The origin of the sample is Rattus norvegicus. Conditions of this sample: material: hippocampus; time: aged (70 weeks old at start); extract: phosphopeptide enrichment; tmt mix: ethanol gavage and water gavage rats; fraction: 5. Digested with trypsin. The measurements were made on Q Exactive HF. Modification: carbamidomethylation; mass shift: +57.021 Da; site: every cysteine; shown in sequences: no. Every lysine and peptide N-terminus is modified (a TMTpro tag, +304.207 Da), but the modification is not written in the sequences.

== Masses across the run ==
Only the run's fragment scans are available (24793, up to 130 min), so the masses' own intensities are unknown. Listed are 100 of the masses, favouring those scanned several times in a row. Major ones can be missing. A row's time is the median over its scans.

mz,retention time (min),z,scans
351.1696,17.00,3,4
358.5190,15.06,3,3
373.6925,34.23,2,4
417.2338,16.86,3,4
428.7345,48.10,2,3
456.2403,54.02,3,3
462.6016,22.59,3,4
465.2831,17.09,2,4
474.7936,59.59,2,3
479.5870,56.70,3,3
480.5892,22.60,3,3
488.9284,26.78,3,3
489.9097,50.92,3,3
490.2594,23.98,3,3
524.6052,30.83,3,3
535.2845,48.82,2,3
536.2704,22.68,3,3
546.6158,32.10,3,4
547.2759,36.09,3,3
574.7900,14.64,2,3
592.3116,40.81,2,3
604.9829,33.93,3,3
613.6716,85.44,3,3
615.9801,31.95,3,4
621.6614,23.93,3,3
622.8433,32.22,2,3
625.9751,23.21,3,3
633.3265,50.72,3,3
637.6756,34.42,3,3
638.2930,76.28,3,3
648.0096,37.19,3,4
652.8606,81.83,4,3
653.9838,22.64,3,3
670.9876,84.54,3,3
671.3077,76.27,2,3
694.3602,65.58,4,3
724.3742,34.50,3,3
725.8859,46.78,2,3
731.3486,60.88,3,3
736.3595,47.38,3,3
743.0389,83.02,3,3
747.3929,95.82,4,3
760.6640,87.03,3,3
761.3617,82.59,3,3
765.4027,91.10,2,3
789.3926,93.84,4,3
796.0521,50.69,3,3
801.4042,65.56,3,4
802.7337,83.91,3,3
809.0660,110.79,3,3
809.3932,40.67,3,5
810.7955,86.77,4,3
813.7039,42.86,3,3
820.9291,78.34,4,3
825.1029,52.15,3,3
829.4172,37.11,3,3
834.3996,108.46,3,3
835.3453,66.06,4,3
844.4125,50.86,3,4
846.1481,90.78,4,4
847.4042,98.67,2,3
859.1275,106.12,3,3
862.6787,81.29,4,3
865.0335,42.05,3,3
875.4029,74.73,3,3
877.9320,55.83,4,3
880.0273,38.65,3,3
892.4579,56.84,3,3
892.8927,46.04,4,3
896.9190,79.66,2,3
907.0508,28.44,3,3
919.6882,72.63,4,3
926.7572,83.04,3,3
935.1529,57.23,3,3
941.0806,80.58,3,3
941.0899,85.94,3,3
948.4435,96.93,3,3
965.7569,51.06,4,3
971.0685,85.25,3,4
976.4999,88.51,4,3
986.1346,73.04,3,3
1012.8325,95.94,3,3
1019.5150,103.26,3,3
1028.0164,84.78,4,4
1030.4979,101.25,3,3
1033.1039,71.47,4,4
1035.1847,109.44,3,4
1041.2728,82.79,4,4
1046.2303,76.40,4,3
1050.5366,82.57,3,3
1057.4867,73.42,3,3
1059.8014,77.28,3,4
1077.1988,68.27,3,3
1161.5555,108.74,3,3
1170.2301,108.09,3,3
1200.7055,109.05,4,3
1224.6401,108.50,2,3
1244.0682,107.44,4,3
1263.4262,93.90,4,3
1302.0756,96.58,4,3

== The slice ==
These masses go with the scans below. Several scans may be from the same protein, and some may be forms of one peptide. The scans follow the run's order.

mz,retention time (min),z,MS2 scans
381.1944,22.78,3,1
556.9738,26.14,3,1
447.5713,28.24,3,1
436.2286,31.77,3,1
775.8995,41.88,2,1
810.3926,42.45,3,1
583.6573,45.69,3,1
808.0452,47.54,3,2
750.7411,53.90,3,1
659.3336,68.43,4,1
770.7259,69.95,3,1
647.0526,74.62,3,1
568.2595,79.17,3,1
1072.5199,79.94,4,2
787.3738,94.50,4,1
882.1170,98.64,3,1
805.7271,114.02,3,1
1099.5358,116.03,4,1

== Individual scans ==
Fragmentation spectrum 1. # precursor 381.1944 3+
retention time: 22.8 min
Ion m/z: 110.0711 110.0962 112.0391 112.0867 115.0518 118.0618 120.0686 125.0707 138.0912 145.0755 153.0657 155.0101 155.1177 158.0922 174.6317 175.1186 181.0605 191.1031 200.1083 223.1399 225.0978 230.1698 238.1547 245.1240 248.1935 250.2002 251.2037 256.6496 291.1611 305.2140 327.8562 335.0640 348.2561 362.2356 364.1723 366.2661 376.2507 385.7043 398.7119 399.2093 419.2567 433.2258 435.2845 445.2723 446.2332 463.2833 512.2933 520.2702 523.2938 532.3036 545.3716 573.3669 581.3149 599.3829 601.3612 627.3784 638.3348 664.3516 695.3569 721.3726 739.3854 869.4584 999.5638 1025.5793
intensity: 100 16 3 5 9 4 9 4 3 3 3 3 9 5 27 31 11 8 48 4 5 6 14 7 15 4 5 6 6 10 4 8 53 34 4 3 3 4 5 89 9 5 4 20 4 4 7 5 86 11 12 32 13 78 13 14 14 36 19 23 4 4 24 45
What each peak is: 175.1186 y1 +R, 399.2093 y3 +HS, 200.1083 y3^2, 512.2933 y4 +L, 256.6496 y4^2, 362.2356 b1 +G, 463.2833 b2 +T, 158.0922 y1-NH3, 245.1240 y2-NH3, 191.1031 y3-H2O^2, 581.3149 y5-H3PO4, 291.1611 y5-H3PO4^2, 445.2723 b2-H2O, 532.3036 b3-H3PO4, 435.2845 a2, 110.0711 immonium H, 112.0867 immonium R-NH3, 305.2140 intact tag
Candidate peptides:
1) GTS(ph)LHSR, 99%

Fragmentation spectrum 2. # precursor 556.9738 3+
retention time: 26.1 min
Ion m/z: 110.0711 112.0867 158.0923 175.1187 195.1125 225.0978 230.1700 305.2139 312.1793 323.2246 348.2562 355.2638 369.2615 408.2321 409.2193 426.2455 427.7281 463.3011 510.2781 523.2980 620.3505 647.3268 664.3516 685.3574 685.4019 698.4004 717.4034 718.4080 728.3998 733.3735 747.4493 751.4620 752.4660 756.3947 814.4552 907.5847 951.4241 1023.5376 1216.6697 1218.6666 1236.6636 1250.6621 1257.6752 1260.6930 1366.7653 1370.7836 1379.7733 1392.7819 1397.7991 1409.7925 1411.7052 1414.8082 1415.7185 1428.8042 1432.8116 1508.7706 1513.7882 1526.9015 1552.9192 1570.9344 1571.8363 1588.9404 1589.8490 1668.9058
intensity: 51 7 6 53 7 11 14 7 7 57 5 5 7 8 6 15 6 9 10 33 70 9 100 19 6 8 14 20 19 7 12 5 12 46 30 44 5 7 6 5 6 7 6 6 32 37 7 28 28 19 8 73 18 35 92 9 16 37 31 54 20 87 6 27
What each peak is: 175.1187 y1 +R, 312.1793 y2 +H, 510.2781 y4 +PT, 664.3516 y6 +PG, 369.2615 b1^2 +K, 158.0923 y1-NH3, 647.3268 y6-NH3, 733.3735 y7-H3PO4, 907.5847 b3-H3PO4, 1668.9058 precursor, 110.0711 immonium H, 112.0867 immonium R-NH3, 305.2139 intact tag
Candidate peptides:
1) KTS(ph)PGPTHR, 95%

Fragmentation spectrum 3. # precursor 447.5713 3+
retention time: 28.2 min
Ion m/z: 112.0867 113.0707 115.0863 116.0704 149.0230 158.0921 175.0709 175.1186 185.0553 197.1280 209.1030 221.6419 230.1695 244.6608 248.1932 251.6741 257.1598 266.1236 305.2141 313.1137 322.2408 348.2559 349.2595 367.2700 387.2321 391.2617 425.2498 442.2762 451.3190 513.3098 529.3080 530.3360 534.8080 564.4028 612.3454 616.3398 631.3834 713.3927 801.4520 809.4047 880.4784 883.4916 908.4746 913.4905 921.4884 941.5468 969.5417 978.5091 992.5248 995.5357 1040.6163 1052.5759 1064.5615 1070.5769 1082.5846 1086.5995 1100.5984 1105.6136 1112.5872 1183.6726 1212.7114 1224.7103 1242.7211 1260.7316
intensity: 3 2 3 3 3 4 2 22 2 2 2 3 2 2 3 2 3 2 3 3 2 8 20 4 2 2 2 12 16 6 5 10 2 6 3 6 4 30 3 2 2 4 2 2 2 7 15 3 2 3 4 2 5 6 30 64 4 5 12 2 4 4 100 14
What each peak is: 175.1186 y1 +R, 442.2762 y4 +PAV, 221.6419 y4^2, 529.3080 y5 +S, 616.3398 y6 +S, 713.3927 y7 +P, 158.0921 y1-NH3, 257.1598 y2-NH3, 425.2498 y4-NH3, 530.3360 b2-H3PO4, 801.4520 b5-H3PO4, 969.5417 b7-H3PO4, 534.8080 b8-H3PO4^2, 112.0867 immonium R-NH3, 305.2141 intact tag
Candidate peptides:
1) S(ph)RPSSPAVR, 99%

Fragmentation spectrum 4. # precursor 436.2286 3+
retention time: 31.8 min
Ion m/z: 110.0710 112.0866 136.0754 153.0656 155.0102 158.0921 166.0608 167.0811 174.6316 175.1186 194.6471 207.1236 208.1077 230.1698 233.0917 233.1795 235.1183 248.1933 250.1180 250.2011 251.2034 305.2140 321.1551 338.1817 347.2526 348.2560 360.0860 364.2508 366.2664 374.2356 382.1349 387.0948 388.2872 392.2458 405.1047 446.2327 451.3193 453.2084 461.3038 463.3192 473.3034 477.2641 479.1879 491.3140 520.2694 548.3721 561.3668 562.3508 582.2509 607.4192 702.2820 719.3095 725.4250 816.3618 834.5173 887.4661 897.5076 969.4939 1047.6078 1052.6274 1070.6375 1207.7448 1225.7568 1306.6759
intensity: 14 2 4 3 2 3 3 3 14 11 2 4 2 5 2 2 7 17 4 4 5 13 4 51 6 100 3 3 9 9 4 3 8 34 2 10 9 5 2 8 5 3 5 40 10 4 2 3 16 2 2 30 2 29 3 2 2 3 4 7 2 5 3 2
What each peak is: 175.1186 y1 +R, 338.1817 y2 +Y, 453.2084 y3 +D, 582.2509 y4 +E, 719.3095 y5 +H, 816.3618 y6 +P, 392.2458 b1 +S, 491.3140 b2 +V, 725.4250 b4 +PH, 969.4939 b6 +ED, 158.0921 y1-NH3, 321.1551 y2-NH3, 702.2820 y5-NH3, 473.3034 b2-H2O, 364.2508 a1, 463.3192 a2, 1306.6759 precursor, 207.1236 internal PH-CO, 235.1183 internal PH, 382.1349 internal HED, 479.1879 internal PHED, 110.0710 immonium H, 112.0866 immonium R-NH3, 136.0754 immonium Y, 305.2140 intact tag
Candidate peptides:
1) SVPHEDYR, 99%

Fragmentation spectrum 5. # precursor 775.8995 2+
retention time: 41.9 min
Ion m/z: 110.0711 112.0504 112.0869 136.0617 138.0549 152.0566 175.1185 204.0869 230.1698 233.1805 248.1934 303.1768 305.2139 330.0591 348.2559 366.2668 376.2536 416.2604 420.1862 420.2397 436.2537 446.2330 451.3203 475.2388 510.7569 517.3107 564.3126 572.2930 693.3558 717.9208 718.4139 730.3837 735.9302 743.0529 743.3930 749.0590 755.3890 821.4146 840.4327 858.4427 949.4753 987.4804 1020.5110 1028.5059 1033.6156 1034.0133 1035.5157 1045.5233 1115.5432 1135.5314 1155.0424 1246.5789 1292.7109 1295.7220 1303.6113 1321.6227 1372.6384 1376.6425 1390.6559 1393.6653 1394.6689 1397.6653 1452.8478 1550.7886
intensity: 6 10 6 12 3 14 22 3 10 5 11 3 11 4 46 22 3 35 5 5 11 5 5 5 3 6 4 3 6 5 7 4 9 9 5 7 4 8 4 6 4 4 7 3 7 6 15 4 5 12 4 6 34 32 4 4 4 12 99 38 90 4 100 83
What each peak is: 175.1185 y1 +R, 303.1768 y2 +Q, 416.2604 y3 +L, 730.3837 y6 +QAD, 858.4427 y7 +Q, 987.4804 y8 +E, 1115.5432 y9 +Q, 436.2537 b1 +M, 564.3126 b2 +Q, 693.3558 b3 +E, 821.4146 b4 +Q, 949.4753 b5 +Q, 1020.5110 b6 +A, 1135.5314 b7 +D, 840.4327 y7-H2O, 1550.7886 precursor, 112.0869 immonium R-NH3, 305.2139 intact tag
Candidate peptides:
1) MQEQQADLQR, 90%

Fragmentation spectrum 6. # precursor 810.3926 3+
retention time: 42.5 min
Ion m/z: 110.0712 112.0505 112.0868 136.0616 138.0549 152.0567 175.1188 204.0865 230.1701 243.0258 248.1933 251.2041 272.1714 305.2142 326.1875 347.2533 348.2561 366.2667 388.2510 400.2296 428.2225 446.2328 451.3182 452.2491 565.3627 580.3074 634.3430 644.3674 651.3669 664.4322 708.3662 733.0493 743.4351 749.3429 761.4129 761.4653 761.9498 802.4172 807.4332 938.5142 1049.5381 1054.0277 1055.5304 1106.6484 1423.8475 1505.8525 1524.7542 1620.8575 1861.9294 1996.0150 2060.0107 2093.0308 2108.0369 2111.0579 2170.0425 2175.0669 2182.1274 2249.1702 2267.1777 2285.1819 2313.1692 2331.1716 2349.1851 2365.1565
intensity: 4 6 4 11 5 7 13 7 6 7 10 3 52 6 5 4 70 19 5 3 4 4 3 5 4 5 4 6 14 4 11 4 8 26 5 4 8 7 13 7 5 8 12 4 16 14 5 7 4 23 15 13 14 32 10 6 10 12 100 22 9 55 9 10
What each peak is: 175.1188 y1 +R, 272.1714 y2 +P, 749.3429 y6, 452.2491 b1 +M(ox), 580.3074 b2 +Q, 708.3662 b3 +Q, 807.4332 b4 +V, 651.3669 y6-H3PO4, 326.1875 y6-H3PO4^2, 938.5142 y9-H3PO4, 1524.7542 y16-H3PO4, 644.3674 b3-CH4SO, 743.4351 b4-CH4SO, 2060.0107 b18-H3PO4, 112.0868 immonium R-NH3, 305.2142 intact tag
Candidate peptides:
1) M(ox)QQVGGGGQTESSLPGRS(ph)PR, 90%

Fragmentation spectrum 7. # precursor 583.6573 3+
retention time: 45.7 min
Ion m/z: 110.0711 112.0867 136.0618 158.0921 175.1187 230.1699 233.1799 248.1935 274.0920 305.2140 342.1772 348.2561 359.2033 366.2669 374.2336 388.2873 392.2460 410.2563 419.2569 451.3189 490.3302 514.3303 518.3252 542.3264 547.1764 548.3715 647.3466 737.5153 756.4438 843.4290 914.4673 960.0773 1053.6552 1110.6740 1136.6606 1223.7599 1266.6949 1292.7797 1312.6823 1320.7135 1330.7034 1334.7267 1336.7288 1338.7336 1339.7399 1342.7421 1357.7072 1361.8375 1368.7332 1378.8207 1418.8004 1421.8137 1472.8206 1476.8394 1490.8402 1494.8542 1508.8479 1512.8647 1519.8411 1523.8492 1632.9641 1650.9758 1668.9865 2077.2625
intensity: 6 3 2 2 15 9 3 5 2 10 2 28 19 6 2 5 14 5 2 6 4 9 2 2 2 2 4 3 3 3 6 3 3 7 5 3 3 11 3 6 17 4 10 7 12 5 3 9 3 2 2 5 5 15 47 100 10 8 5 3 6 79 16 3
What each peak is: 175.1187 y1 +R, 359.2033 y3 +PS, 737.5153 b1 +K, 1053.6552 b5, 1110.6740 b6 +G, 1223.7599 b7 +L, 158.0921 y1-NH3, 342.1772 y3-NH3, 843.4290 y9-H3PO4, 914.4673 y10-H3PO4, 518.3252 b5-H2O^2, 1292.7797 b8-H3PO4, 112.0867 immonium R-NH3, 305.2140 intact tag
Candidate peptides:
1) KASASGLS(ph)PSR, 98%

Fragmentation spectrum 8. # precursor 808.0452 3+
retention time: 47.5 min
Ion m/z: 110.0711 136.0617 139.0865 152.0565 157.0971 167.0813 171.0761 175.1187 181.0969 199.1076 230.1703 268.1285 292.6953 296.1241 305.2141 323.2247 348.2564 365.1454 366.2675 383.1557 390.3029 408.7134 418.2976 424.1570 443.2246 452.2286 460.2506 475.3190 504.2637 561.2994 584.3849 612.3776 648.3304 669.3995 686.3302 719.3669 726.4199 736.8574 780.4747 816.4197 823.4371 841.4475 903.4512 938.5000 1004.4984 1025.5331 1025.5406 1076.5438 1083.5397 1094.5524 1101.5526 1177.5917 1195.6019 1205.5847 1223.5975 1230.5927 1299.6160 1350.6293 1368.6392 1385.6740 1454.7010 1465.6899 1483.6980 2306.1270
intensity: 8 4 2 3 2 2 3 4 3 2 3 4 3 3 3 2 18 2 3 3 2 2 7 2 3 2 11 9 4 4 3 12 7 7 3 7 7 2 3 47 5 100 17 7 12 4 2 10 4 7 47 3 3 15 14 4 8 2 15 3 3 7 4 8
What each peak is: 175.1187 y1 +R, 460.2506 y4 +PST, 561.2994 y5 +T, 648.3304 y6 +S, 719.3669 y7 +A, 816.4197 y8 +P, 408.7134 y8^2, 903.4512 y9 +S, 452.2286 y9^2, 1004.4984 y10 +T, 1101.5526 y11 +P, 1230.5927 y12 +E, 418.2976 b1 +I, 475.3190 b2 +G, 612.3776 b3 +H, 669.3995 b4 +G, 726.4199 b5 +G, 841.4475 b6 +D, 938.5000 b7 +P, 1025.5331 b8 +S, 443.2246 y4-NH3, 1083.5397 y11-H2O, 1299.6160 y13-H3PO4, 1483.6980 y15-H3PO4, 823.4371 b6-H2O, 504.2637 b8-H2O^2, 1094.5524 b9-H3PO4, 1223.5975 b10-H3PO4, 390.3029 a1, 584.3849 a3, 181.0969 internal PT-H2O, 199.1076 internal PT, 110.0711 immonium H, 305.2141 intact tag
Candidate peptides:
1) IGHGGDPSS(ph)EPTSPASTPSTR, 80%
2) IGHGGDPS(ph)SEPTSPASTPSTR, 20%

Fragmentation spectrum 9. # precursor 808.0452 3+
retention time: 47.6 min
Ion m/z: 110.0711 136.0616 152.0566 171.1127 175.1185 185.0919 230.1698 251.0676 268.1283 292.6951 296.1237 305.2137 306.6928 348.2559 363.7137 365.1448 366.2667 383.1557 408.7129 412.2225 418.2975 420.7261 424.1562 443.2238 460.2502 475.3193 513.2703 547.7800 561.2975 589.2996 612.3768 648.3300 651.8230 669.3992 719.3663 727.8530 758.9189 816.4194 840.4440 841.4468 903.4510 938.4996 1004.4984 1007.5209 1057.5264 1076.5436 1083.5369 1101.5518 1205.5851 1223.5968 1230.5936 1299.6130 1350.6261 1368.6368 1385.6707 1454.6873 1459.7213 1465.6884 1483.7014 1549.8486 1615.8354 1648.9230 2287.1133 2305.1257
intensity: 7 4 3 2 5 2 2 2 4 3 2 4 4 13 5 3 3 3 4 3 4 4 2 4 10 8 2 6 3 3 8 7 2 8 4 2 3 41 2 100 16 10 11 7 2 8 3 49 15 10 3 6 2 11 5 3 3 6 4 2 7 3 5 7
What each peak is: 175.1185 y1 +R, 460.2502 y4 +PST, 561.2975 y5 +T, 648.3300 y6 +S, 719.3663 y7 +A, 816.4194 y8 +P, 408.7129 y8^2, 903.4510 y9 +S, 1004.4984 y10 +T, 1101.5518 y11 +P, 1230.5936 y12 +E, 418.2975 b1 +I, 475.3193 b2 +G, 612.3768 b3 +H, 306.6928 b3^2, 669.3992 b4 +G, 363.7137 b5^2 +G, 841.4468 b6 +D, 938.4996 b7 +P, 513.2703 b8^2 +S, 443.2238 y4-NH3, 1083.5369 y11-H2O, 1299.6130 y13-H3PO4, 1483.7014 y15-H3PO4, 412.2225 b6-H2O^2, 1007.5209 b8-H2O, 547.7800 b9-H3PO4^2, 1223.5968 b10-H3PO4, 185.0919 internal PS, 110.0711 immonium H, 305.2137 intact tag
Candidate peptides:
1) IGHGGDPSS(ph)EPTSPASTPSTR, 95%
2) IGHGGDPS(ph)SEPTSPASTPSTR, 5%

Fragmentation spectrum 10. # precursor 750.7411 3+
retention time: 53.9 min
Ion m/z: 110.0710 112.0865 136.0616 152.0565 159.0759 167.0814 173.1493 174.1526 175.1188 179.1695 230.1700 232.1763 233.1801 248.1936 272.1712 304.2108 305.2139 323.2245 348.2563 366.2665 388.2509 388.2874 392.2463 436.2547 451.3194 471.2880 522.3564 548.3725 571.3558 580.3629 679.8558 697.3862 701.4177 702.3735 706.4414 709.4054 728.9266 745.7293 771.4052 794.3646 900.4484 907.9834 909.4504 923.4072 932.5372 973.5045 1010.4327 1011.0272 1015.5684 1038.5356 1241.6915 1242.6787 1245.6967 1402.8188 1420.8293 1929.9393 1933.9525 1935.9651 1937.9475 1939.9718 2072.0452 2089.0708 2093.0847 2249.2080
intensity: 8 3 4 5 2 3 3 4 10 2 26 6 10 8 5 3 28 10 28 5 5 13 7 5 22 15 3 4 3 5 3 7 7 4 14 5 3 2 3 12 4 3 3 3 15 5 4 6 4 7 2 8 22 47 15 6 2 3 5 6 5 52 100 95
What each peak is: 451.3194 y1 +K, 580.3629 y2 +E, 709.4054 y3 +E, 571.3558 y4^2 +K, 728.9266 y7^2 +ESV, 907.9834 y10^2 +END, 436.2547 b1 +M, 794.3646 b4 +END, 923.4072 b5 +E, 1010.4327 b6 +S, 771.4052 b8^2 +VK, 900.4484 b10^2 +EE, 305.2139 intact tag
Candidate peptides:
1) MENDESVKEEK, 90%

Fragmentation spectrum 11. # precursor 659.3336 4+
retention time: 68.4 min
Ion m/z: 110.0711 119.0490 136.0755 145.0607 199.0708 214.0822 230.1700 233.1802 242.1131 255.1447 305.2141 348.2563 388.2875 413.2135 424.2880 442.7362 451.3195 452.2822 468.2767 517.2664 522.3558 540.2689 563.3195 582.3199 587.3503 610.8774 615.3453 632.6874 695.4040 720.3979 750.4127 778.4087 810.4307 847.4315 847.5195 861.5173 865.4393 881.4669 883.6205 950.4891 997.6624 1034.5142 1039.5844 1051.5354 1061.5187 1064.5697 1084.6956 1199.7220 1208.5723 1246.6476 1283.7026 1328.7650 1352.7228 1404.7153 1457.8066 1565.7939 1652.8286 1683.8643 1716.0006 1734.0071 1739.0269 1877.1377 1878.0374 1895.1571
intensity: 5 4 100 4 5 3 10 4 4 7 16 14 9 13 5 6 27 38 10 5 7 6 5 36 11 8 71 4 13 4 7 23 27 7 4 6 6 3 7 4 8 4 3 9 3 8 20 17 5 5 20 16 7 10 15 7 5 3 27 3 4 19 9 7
What each peak is: 451.3195 y1 +K, 883.6205 y2 +K, 997.6624 y3 +N, 1084.6956 y4 +S, 1199.7220 y5 +D, 1328.7650 y6 +E, 1457.8066 y7 +E, 468.2767 b1 +Y, 582.3199 b2 +N, 695.4040 b3 +L, 810.4307 b4 +D, 881.4669 b5 +A, 720.3979 y7-H2O^2, 950.4891 b6-H3PO4, 1208.5723 b8-H3PO4, 136.0755 immonium Y, 305.2141 intact tag
Candidate peptides:
1) YNLDAS(ph)EEEDSNKK, 99%

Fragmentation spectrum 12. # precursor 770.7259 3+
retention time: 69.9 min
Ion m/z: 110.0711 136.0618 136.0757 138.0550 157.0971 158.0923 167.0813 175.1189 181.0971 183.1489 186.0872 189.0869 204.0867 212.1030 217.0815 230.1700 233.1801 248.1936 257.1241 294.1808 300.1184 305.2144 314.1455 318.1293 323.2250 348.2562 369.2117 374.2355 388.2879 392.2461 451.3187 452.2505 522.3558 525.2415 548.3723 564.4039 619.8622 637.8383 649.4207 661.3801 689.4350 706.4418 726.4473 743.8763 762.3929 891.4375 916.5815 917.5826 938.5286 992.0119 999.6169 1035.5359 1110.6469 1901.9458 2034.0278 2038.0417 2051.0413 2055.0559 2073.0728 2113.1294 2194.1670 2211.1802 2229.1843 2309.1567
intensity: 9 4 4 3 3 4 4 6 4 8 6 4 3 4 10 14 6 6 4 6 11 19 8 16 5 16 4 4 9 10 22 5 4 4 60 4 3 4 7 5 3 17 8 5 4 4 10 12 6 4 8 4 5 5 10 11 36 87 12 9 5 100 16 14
What each peak is: 451.3187 y1 +K, 726.4473 y3 +FQ, 938.5286 y5 +PD, 661.3801 y8^2 +LRN, 392.2461 b1 +S, 1035.5359 y6-NH3, 762.3929 b5-H3PO4, 891.4375 b6-H3PO4, 637.8383 b9-H3PO4^2, 743.8763 b11-H3PO4^2, 305.2144 intact tag
Candidate peptides:
1) SAS(ph)TEELRNPDFQK, 60%
2) SAST(ph)EELRNPDFQK, 25%
3) S(ph)ASTEELRNPDFQK, 5%

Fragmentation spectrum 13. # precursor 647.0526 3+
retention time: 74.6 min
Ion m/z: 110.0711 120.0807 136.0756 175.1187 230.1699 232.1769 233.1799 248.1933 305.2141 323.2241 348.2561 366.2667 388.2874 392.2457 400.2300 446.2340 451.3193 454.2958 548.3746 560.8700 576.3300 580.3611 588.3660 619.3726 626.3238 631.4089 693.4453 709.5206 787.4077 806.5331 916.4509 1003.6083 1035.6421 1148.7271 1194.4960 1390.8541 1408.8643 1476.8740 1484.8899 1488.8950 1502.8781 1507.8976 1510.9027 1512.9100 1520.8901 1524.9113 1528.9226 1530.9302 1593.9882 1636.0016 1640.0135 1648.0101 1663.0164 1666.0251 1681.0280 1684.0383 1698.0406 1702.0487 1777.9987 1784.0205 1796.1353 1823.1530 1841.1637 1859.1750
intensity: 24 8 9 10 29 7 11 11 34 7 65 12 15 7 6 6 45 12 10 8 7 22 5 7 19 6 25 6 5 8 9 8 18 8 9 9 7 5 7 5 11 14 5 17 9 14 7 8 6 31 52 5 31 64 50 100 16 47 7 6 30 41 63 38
What each peak is: 451.3193 y1 +K, 580.3611 y2 +E, 693.4453 y3 +L, 806.5331 y4 +L, 1003.6083 y6-H3PO4, 454.2958 b3-H3PO4^2, 1035.6421 b4-H3PO4, 1148.7271 b5-H3PO4, 631.4089 b6-H3PO4^2, 1390.8541 b7-H3PO4, 709.5206 a1, 305.2141 intact tag
Candidate peptides:
1) KTS(ph)QLLEK, 80%
2) KT(ph)SQLLEK, 10%

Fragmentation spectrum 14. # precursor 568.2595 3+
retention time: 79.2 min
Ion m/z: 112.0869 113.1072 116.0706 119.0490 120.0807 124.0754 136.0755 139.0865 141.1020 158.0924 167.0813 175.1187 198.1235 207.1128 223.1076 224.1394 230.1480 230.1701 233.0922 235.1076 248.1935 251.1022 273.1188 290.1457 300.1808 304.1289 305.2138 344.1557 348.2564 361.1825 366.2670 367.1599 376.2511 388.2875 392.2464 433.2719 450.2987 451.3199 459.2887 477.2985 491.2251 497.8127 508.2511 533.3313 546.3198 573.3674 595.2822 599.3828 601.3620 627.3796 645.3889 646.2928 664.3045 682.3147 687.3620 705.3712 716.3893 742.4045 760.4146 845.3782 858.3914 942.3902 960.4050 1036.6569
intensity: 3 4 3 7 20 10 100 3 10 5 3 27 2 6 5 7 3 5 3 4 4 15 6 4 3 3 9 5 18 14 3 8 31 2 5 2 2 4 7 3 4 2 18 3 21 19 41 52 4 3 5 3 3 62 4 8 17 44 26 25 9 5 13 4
What each peak is: 175.1187 y1 +R, 290.1457 y2 +D, 361.1825 y3 +A, 508.2511 y4 +F, 595.2822 y5 +S, 682.3147 y6 +S, 845.3782 y7 +Y, 960.4050 y8 +D, 376.2511 b1 +A, 477.2985 b2 +T, 858.3914 b5 +S(ph)VD, 158.0924 y1-NH3, 273.1188 y2-NH3, 344.1557 y3-NH3, 491.2251 y4-NH3, 664.3045 y6-H2O, 942.3902 y8-H2O, 459.2887 b2-H2O, 546.3198 b3-H3PO4, 645.3889 b4-H3PO4, 760.4146 b5-H3PO4, 348.2564 a1, 207.1128 internal SF-CO, 223.1076 internal YS-CO, 233.0922 internal YS-H2O, 235.1076 internal SF, 251.1022 internal YS, 112.0869 immonium R-NH3, 120.0807 immonium F, 136.0755 immonium Y, 305.2138 intact tag
Candidate peptides:
1) ATS(ph)VDYSSFADR, 90%
2) AT(ph)SVDYSSFADR, 10%

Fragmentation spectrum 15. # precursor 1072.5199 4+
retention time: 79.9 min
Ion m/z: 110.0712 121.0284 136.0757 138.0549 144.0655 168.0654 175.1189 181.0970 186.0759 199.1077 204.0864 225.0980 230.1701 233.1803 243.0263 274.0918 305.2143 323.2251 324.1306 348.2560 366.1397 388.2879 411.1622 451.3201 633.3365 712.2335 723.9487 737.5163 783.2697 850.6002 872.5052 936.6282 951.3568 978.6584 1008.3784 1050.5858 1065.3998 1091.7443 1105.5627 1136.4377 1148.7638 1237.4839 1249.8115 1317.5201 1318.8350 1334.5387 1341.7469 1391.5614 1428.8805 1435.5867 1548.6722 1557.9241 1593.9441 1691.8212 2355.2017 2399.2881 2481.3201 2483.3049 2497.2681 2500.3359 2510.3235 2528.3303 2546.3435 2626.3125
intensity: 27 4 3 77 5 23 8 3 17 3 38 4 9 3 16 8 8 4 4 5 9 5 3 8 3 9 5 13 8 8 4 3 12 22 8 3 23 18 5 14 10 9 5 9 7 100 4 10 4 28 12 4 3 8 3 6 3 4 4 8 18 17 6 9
What each peak is: 175.1189 y1 +R, 712.2335 y5, 783.2697 y6 +A, 951.3568 y8 +PA, 1008.3784 y9 +G, 1065.3998 y10 +G, 1136.4377 y11 +A, 1237.4839 y12 +T, 1334.5387 y13 +P, 1435.5867 y14 +T, 1548.6722 y15 +L, 737.5163 b1 +K, 850.6002 b2 +L, 978.6584 b3 +Q, 1091.7443 b4 +L, 1148.7638 b5 +G, 1249.8115 b6 +T, 2497.2681 b18, 2626.3125 b19 +E, 1317.5201 y13-NH3, 1318.8350 b7-H3PO4, 723.9487 b8-H3PO4^2, 2399.2881 b18-H3PO4, 2528.3303 b19-H3PO4, 181.0970 internal TP-H2O, 199.1077 internal TP, 225.0980 internal SH, 324.1306 internal HGE, 411.1622 internal SHGE, 110.0712 immonium H, 305.2143 intact tag
Candidate peptides:
1) KLQLGTS(ph)QEGQGQTASHGELLTPTAGGPAAGCCCR, 60%
2) KLQLGTSQEGQGQTAS(ph)HGELLTPTAGGPAAGCCCR, 25%
3) KLQLGTSQEGQGQT(ph)ASHGELLTPTAGGPAAGCCCR, 10%

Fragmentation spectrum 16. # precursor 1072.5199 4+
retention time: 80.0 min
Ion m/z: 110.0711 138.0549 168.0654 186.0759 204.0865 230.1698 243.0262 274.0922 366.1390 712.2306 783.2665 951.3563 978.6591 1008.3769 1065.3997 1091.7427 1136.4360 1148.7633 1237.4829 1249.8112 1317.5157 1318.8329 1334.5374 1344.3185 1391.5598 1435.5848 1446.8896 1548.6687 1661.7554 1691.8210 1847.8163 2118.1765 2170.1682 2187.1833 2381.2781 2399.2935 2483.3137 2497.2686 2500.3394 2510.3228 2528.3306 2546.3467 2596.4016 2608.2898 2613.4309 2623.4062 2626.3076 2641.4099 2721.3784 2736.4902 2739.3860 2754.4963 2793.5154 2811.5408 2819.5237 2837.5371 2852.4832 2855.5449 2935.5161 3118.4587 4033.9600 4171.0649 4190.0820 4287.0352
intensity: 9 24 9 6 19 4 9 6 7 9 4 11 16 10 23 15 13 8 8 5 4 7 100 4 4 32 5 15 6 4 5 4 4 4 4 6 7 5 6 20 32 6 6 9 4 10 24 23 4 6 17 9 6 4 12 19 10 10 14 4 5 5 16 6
What each peak is: 712.2306 y5, 783.2665 y6 +A, 951.3563 y8 +PA, 1008.3769 y9 +G, 1065.3997 y10 +G, 1136.4360 y11 +A, 1237.4829 y12 +T, 1334.5374 y13 +P, 1435.5848 y14 +T, 1548.6687 y15 +L, 1661.7554 y16 +L, 1847.8163 y18 +GE, 978.6591 b3 +KLQ, 1091.7427 b4 +L, 1148.7633 b5 +G, 1249.8112 b6 +T, 2497.2686 b18, 2626.3076 b19 +E, 2739.3860 b20 +L, 2852.4832 b21 +L, 1317.5157 y13-NH3, 1318.8329 b7-H3PO4, 1446.8896 b8-H3PO4, 2118.1765 b15-H3PO4, 2399.2935 b18-H3PO4, 2528.3306 b19-H3PO4, 2608.2898 b19-H2O, 2641.4099 b20-H3PO4, 2721.3784 b20-H2O, 2754.4963 b21-H3PO4, 2855.5449 b22-H3PO4, 2935.5161 b22-H2O, 4287.0352 precursor, 110.0711 immonium H
Candidate peptides:
1) KLQLGTS(ph)QEGQGQTASHGELLTPTAGGPAAGCCCR, 85%
2) KLQLGTSQEGQGQT(ph)ASHGELLTPTAGGPAAGCCCR, 10%
3) KLQLGTSQEGQGQTAS(ph)HGELLTPTAGGPAAGCCCR, 5%

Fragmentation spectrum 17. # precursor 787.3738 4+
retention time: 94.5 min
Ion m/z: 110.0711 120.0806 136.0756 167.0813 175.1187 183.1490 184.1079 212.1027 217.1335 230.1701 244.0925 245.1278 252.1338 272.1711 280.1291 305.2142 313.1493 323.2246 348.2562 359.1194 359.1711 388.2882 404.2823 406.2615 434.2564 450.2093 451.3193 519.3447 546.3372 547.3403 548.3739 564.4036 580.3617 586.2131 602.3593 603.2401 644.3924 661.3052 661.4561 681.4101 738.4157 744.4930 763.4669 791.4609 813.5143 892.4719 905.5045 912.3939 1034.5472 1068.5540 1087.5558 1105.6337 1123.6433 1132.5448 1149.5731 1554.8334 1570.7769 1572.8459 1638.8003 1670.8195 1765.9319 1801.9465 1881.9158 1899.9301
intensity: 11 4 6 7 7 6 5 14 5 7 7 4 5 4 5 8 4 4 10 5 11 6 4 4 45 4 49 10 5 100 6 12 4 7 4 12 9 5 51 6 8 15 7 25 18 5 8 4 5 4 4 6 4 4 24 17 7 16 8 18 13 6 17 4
What each peak is: 451.3193 y1 +K, 564.4036 y2 +L, 661.4561 y3 +P, 434.2564 b1 +E, 547.3403 b2 +I, 644.3924 b3 +P, 791.4609 b4 +F, 905.5045 b5 +N, 1034.5472 b6 +E, 1149.5731 b7 +D, 744.4930 y4-H3PO4, 1899.9301 y15-H3PO4, 1132.5448 b7-NH3, 406.2615 a1, 519.3447 a2, 763.4669 a4, 184.1079 internal PN-CO, 212.1027 internal PN, 217.1335 internal PF-CO, 244.0925 internal NE, 245.1278 internal PF, 313.1493 internal PNT, 359.1194 internal NED, 359.1711 internal PFN, 450.2093 internal PNTH, 603.2401 internal PFNED, 661.3052 internal PNPNTH, 110.0711 immonium H, 120.0806 immonium F, 305.2142 intact tag
Candidate peptides:
1) EIPFNEDPNPNTHSS(ph)GPST(ph)PLK, 30%
2) EIPFNEDPNPNTHS(ph)SGPST(ph)PLK, 25%
3) EIPFNEDPNPNTHSSGPS(ph)T(ph)PLK, 20%
4) EIPFNEDPNPNT(ph)HSSGPST(ph)PLK, 15%

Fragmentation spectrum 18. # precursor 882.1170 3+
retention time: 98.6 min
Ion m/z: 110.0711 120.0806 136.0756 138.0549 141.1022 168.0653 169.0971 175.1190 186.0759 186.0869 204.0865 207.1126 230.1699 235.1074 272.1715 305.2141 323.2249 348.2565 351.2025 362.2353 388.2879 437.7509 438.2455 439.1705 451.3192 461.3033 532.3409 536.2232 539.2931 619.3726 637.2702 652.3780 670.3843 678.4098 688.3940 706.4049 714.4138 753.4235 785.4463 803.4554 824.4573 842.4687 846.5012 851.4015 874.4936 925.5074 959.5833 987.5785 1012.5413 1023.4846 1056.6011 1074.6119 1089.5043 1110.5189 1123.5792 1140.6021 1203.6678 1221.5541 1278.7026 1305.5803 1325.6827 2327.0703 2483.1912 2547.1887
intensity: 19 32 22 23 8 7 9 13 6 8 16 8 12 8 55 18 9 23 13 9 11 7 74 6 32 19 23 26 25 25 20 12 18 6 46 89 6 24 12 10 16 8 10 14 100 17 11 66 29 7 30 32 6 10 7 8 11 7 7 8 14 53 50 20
What each peak is: 175.1190 y1 +R, 272.1715 y2 +P, 439.1705 y3 +S(ph), 536.2232 y4 +P, 637.2702 y5 +T, 851.4015 y7 +TL, 1023.4846 y9 +TA, 1110.5189 y10 +S, 362.2353 b1 +G, 461.3033 b2 +V, 532.3409 b3 +A, 619.3726 b4 +S, 706.4049 b5 +S, 803.4554 b6 +P, 874.4936 b7 +A, 987.5785 b8 +I, 1074.6119 b9 +S, 1278.7026 b11 +FG, 438.2455 y4-H3PO4, 539.2931 y5-H3PO4, 652.3780 y6-H3PO4, 753.4235 y7-H3PO4, 824.4573 y8-H3PO4, 925.5074 y9-H3PO4, 1012.5413 y10-H3PO4, 1140.6021 y11-H3PO4, 1221.5541 y11-NH3, 1325.6827 y13-H3PO4, 688.3940 b5-H2O, 785.4463 b6-H2O, 1056.6011 b9-H2O, 1203.6678 b10-H2O, 678.4098 a5, 846.5012 a7, 959.5833 a8, 141.1022 internal PA-CO, 169.0971 internal PA, 186.0869 internal GQ, 207.1126 internal SF-CO, 235.1074 internal SF, 120.0806 immonium F, 305.2141 intact tag
Candidate peptides:
1) GVASSPAISFGQQSTATLTPS(ph)PR, 99%

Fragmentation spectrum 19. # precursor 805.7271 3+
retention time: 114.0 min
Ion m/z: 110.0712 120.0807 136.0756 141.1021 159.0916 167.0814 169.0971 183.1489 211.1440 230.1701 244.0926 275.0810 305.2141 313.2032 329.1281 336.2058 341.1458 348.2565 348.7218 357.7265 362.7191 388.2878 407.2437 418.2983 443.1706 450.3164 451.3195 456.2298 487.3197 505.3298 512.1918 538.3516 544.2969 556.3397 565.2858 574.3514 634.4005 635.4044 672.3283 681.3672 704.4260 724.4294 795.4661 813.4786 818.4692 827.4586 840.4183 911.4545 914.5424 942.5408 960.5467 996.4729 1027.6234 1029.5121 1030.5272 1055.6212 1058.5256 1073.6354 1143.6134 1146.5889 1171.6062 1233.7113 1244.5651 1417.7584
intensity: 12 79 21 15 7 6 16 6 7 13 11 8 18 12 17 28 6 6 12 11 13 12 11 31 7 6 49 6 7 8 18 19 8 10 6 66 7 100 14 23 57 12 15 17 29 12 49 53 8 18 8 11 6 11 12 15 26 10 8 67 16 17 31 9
What each peak is: 451.3195 y1 +K, 538.3516 y2 +S, 635.4044 y3 +P, 1244.5651 y8, 418.2983 b1 +L, 505.3298 b2 +S, 672.3283 b3 +S(ph), 840.4183 b5 +PA, 911.4545 b6 +A, 1058.5256 b7 +F, 1171.6062 b8 +L, 704.4260 y4-H3PO4, 818.4692 y5-H3PO4, 1146.5889 y8-H3PO4, 487.3197 b2-H2O, 574.3514 b3-H3PO4, 813.4786 b6-H3PO4, 960.5467 b7-H3PO4, 1073.6354 b8-H3PO4, 1030.5272 a7, 1143.6134 a8, 141.1021 internal PA-CO, 169.0971 internal PA, 183.1489 internal LP-CO, 211.1440 internal LP, 275.0810 internal CN, 329.1281 internal PAC, 443.1706 internal PACN, 120.0807 immonium F, 305.2141 intact tag
Candidate peptides:
1) LSS(ph)PAAFLPACNS(ph)PSK, 98%

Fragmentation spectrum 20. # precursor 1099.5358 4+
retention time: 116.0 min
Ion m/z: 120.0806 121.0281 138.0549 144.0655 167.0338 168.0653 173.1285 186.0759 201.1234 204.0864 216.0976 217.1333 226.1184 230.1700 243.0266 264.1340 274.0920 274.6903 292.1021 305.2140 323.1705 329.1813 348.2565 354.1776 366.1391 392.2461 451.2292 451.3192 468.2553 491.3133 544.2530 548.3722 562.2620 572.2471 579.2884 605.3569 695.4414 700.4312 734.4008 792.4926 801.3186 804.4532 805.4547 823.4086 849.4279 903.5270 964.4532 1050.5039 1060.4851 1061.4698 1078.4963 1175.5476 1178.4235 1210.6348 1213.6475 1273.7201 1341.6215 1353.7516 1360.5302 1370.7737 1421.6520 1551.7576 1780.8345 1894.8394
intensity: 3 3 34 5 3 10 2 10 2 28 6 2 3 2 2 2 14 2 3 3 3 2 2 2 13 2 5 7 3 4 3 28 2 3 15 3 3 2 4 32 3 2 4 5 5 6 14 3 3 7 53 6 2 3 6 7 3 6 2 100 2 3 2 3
What each peak is: 451.3192 y1 +K, 548.3722 y2 +P, 274.6903 y2^2, 695.4414 y3 +F, 792.4926 y4 +P, 1273.7201 y8, 1370.7737 y9 +P, 392.2461 b1 +S, 491.3133 b2 +V, 605.3569 b3 +N, 734.4008 b4 +E, 849.4279 b5 +D, 964.4532 b6 +D, 1078.4963 b7 +N, 1175.5476 b8 +P, 903.5270 y5-NH3, 1353.7516 y9-NH3, 1060.4851 b7-H2O, 1061.4698 b7-NH3, 1341.6215 b10-H3PO4, 1551.7576 b12-H3PO4, 1780.8345 b15-H3PO4, 1050.5039 a7, 173.1285 internal SL-CO, 201.1234 internal SL, 216.0976 internal SQ, 226.1184 internal QP, 323.1705 internal QPP, 329.1813 internal ISQ, 354.1776 internal PQQ, 451.2292 internal QPPQ, 572.2471 internal PPS(ph)PI, 579.2884 internal PPQQQ, 120.0806 immonium F, 305.2140 intact tag
Candidate peptides:
1) SVNEDDNPPS(ph)PIGGDMMDSLISQLQPPQQQPFPK, 95%

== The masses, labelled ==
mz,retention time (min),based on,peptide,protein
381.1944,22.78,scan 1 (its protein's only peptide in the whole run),GTS(ph)LHSR,Tmcc1 (rests on one peptide)
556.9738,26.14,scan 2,KTS(ph)PGPTHR,Kank1
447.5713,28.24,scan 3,S(ph)RPSSPAVR,Zranb2
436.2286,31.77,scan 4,SVPHEDYR,Myef2
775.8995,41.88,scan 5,MQEQQADLQR,Dctn1
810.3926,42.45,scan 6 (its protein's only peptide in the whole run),M(ox)QQVGGGGQTESSLPGRS(ph)PR,JSAP1 (rests on one peptide)
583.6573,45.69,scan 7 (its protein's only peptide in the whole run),KASASGLS(ph)PSR,Thumpd2 (rests on one peptide)
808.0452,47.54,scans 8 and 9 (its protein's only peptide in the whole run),IGHGGDPSS(ph)EPTSPASTPSTR (site uncertain),Trim46 (rests on one peptide)
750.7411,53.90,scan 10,MENDESVKEEK,Myef2
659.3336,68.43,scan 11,YNLDAS(ph)EEEDSNKK,Zranb2
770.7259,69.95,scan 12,SAS(ph)TEELRNPDFQK (site uncertain),Kank1
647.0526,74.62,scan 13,KTS(ph)QLLEK (site uncertain),Dctn1
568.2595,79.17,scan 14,ATS(ph)VDYSSFADR (site uncertain),C2cd5
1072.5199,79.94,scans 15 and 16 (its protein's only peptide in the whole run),KLQLGTS(ph)QEGQGQTASHGELLTPTAGGPAAGCCCR (site uncertain),Camk1 (rests on one peptide)
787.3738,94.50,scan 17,EIPFNEDPNPNTHSS(ph)GPST(ph)PLK (site uncertain),C2cd5
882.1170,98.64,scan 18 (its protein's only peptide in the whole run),GVASSPAISFGQQSTATLTPS(ph)PR,Robo2 (rests on one peptide)
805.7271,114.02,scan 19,LSS(ph)PAAFLPACNS(ph)PSK,C2cd5
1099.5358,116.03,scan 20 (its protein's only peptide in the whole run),SVNEDDNPPS(ph)PIGGDMMDSLISQLQPPQQQPFPK,Med14 (rests on one peptide)

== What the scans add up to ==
- Scans 2 and 12: 2 peptides of KN motif and ankyrin repeat domains 1 (Kank1, A0A8I6GML0). These scans cover residues 914-927 and 1377-1385 of its 1389 residues.
- Scans 3 and 11: 2 peptides of Zinc finger Ran-binding domain-containing protein 2 (Zranb2, A6HWS4). These scans cover residues 183-196 and 290-298 of its 320 residues.
- Scans 4 and 10: 2 peptides of Myelin expression factor 2 (Myef2, A0A0G2K402). These scans cover residues 45-55 and 302-309 of its 591 residues.
- Scans 5 and 13: 2 peptides of Dynactin subunit 1 (Dctn1, P28023). These scans cover residues 265-274 and 1153-1160 of its 1280 residues.
- Scans 14, 17 and 19: 3 peptides of C2 calcium-dependent domain containing 5 (C2cd5, A0ABK0LND7). These scans cover residues 248-263, 267-288 and 924-935 of its 1111 residues.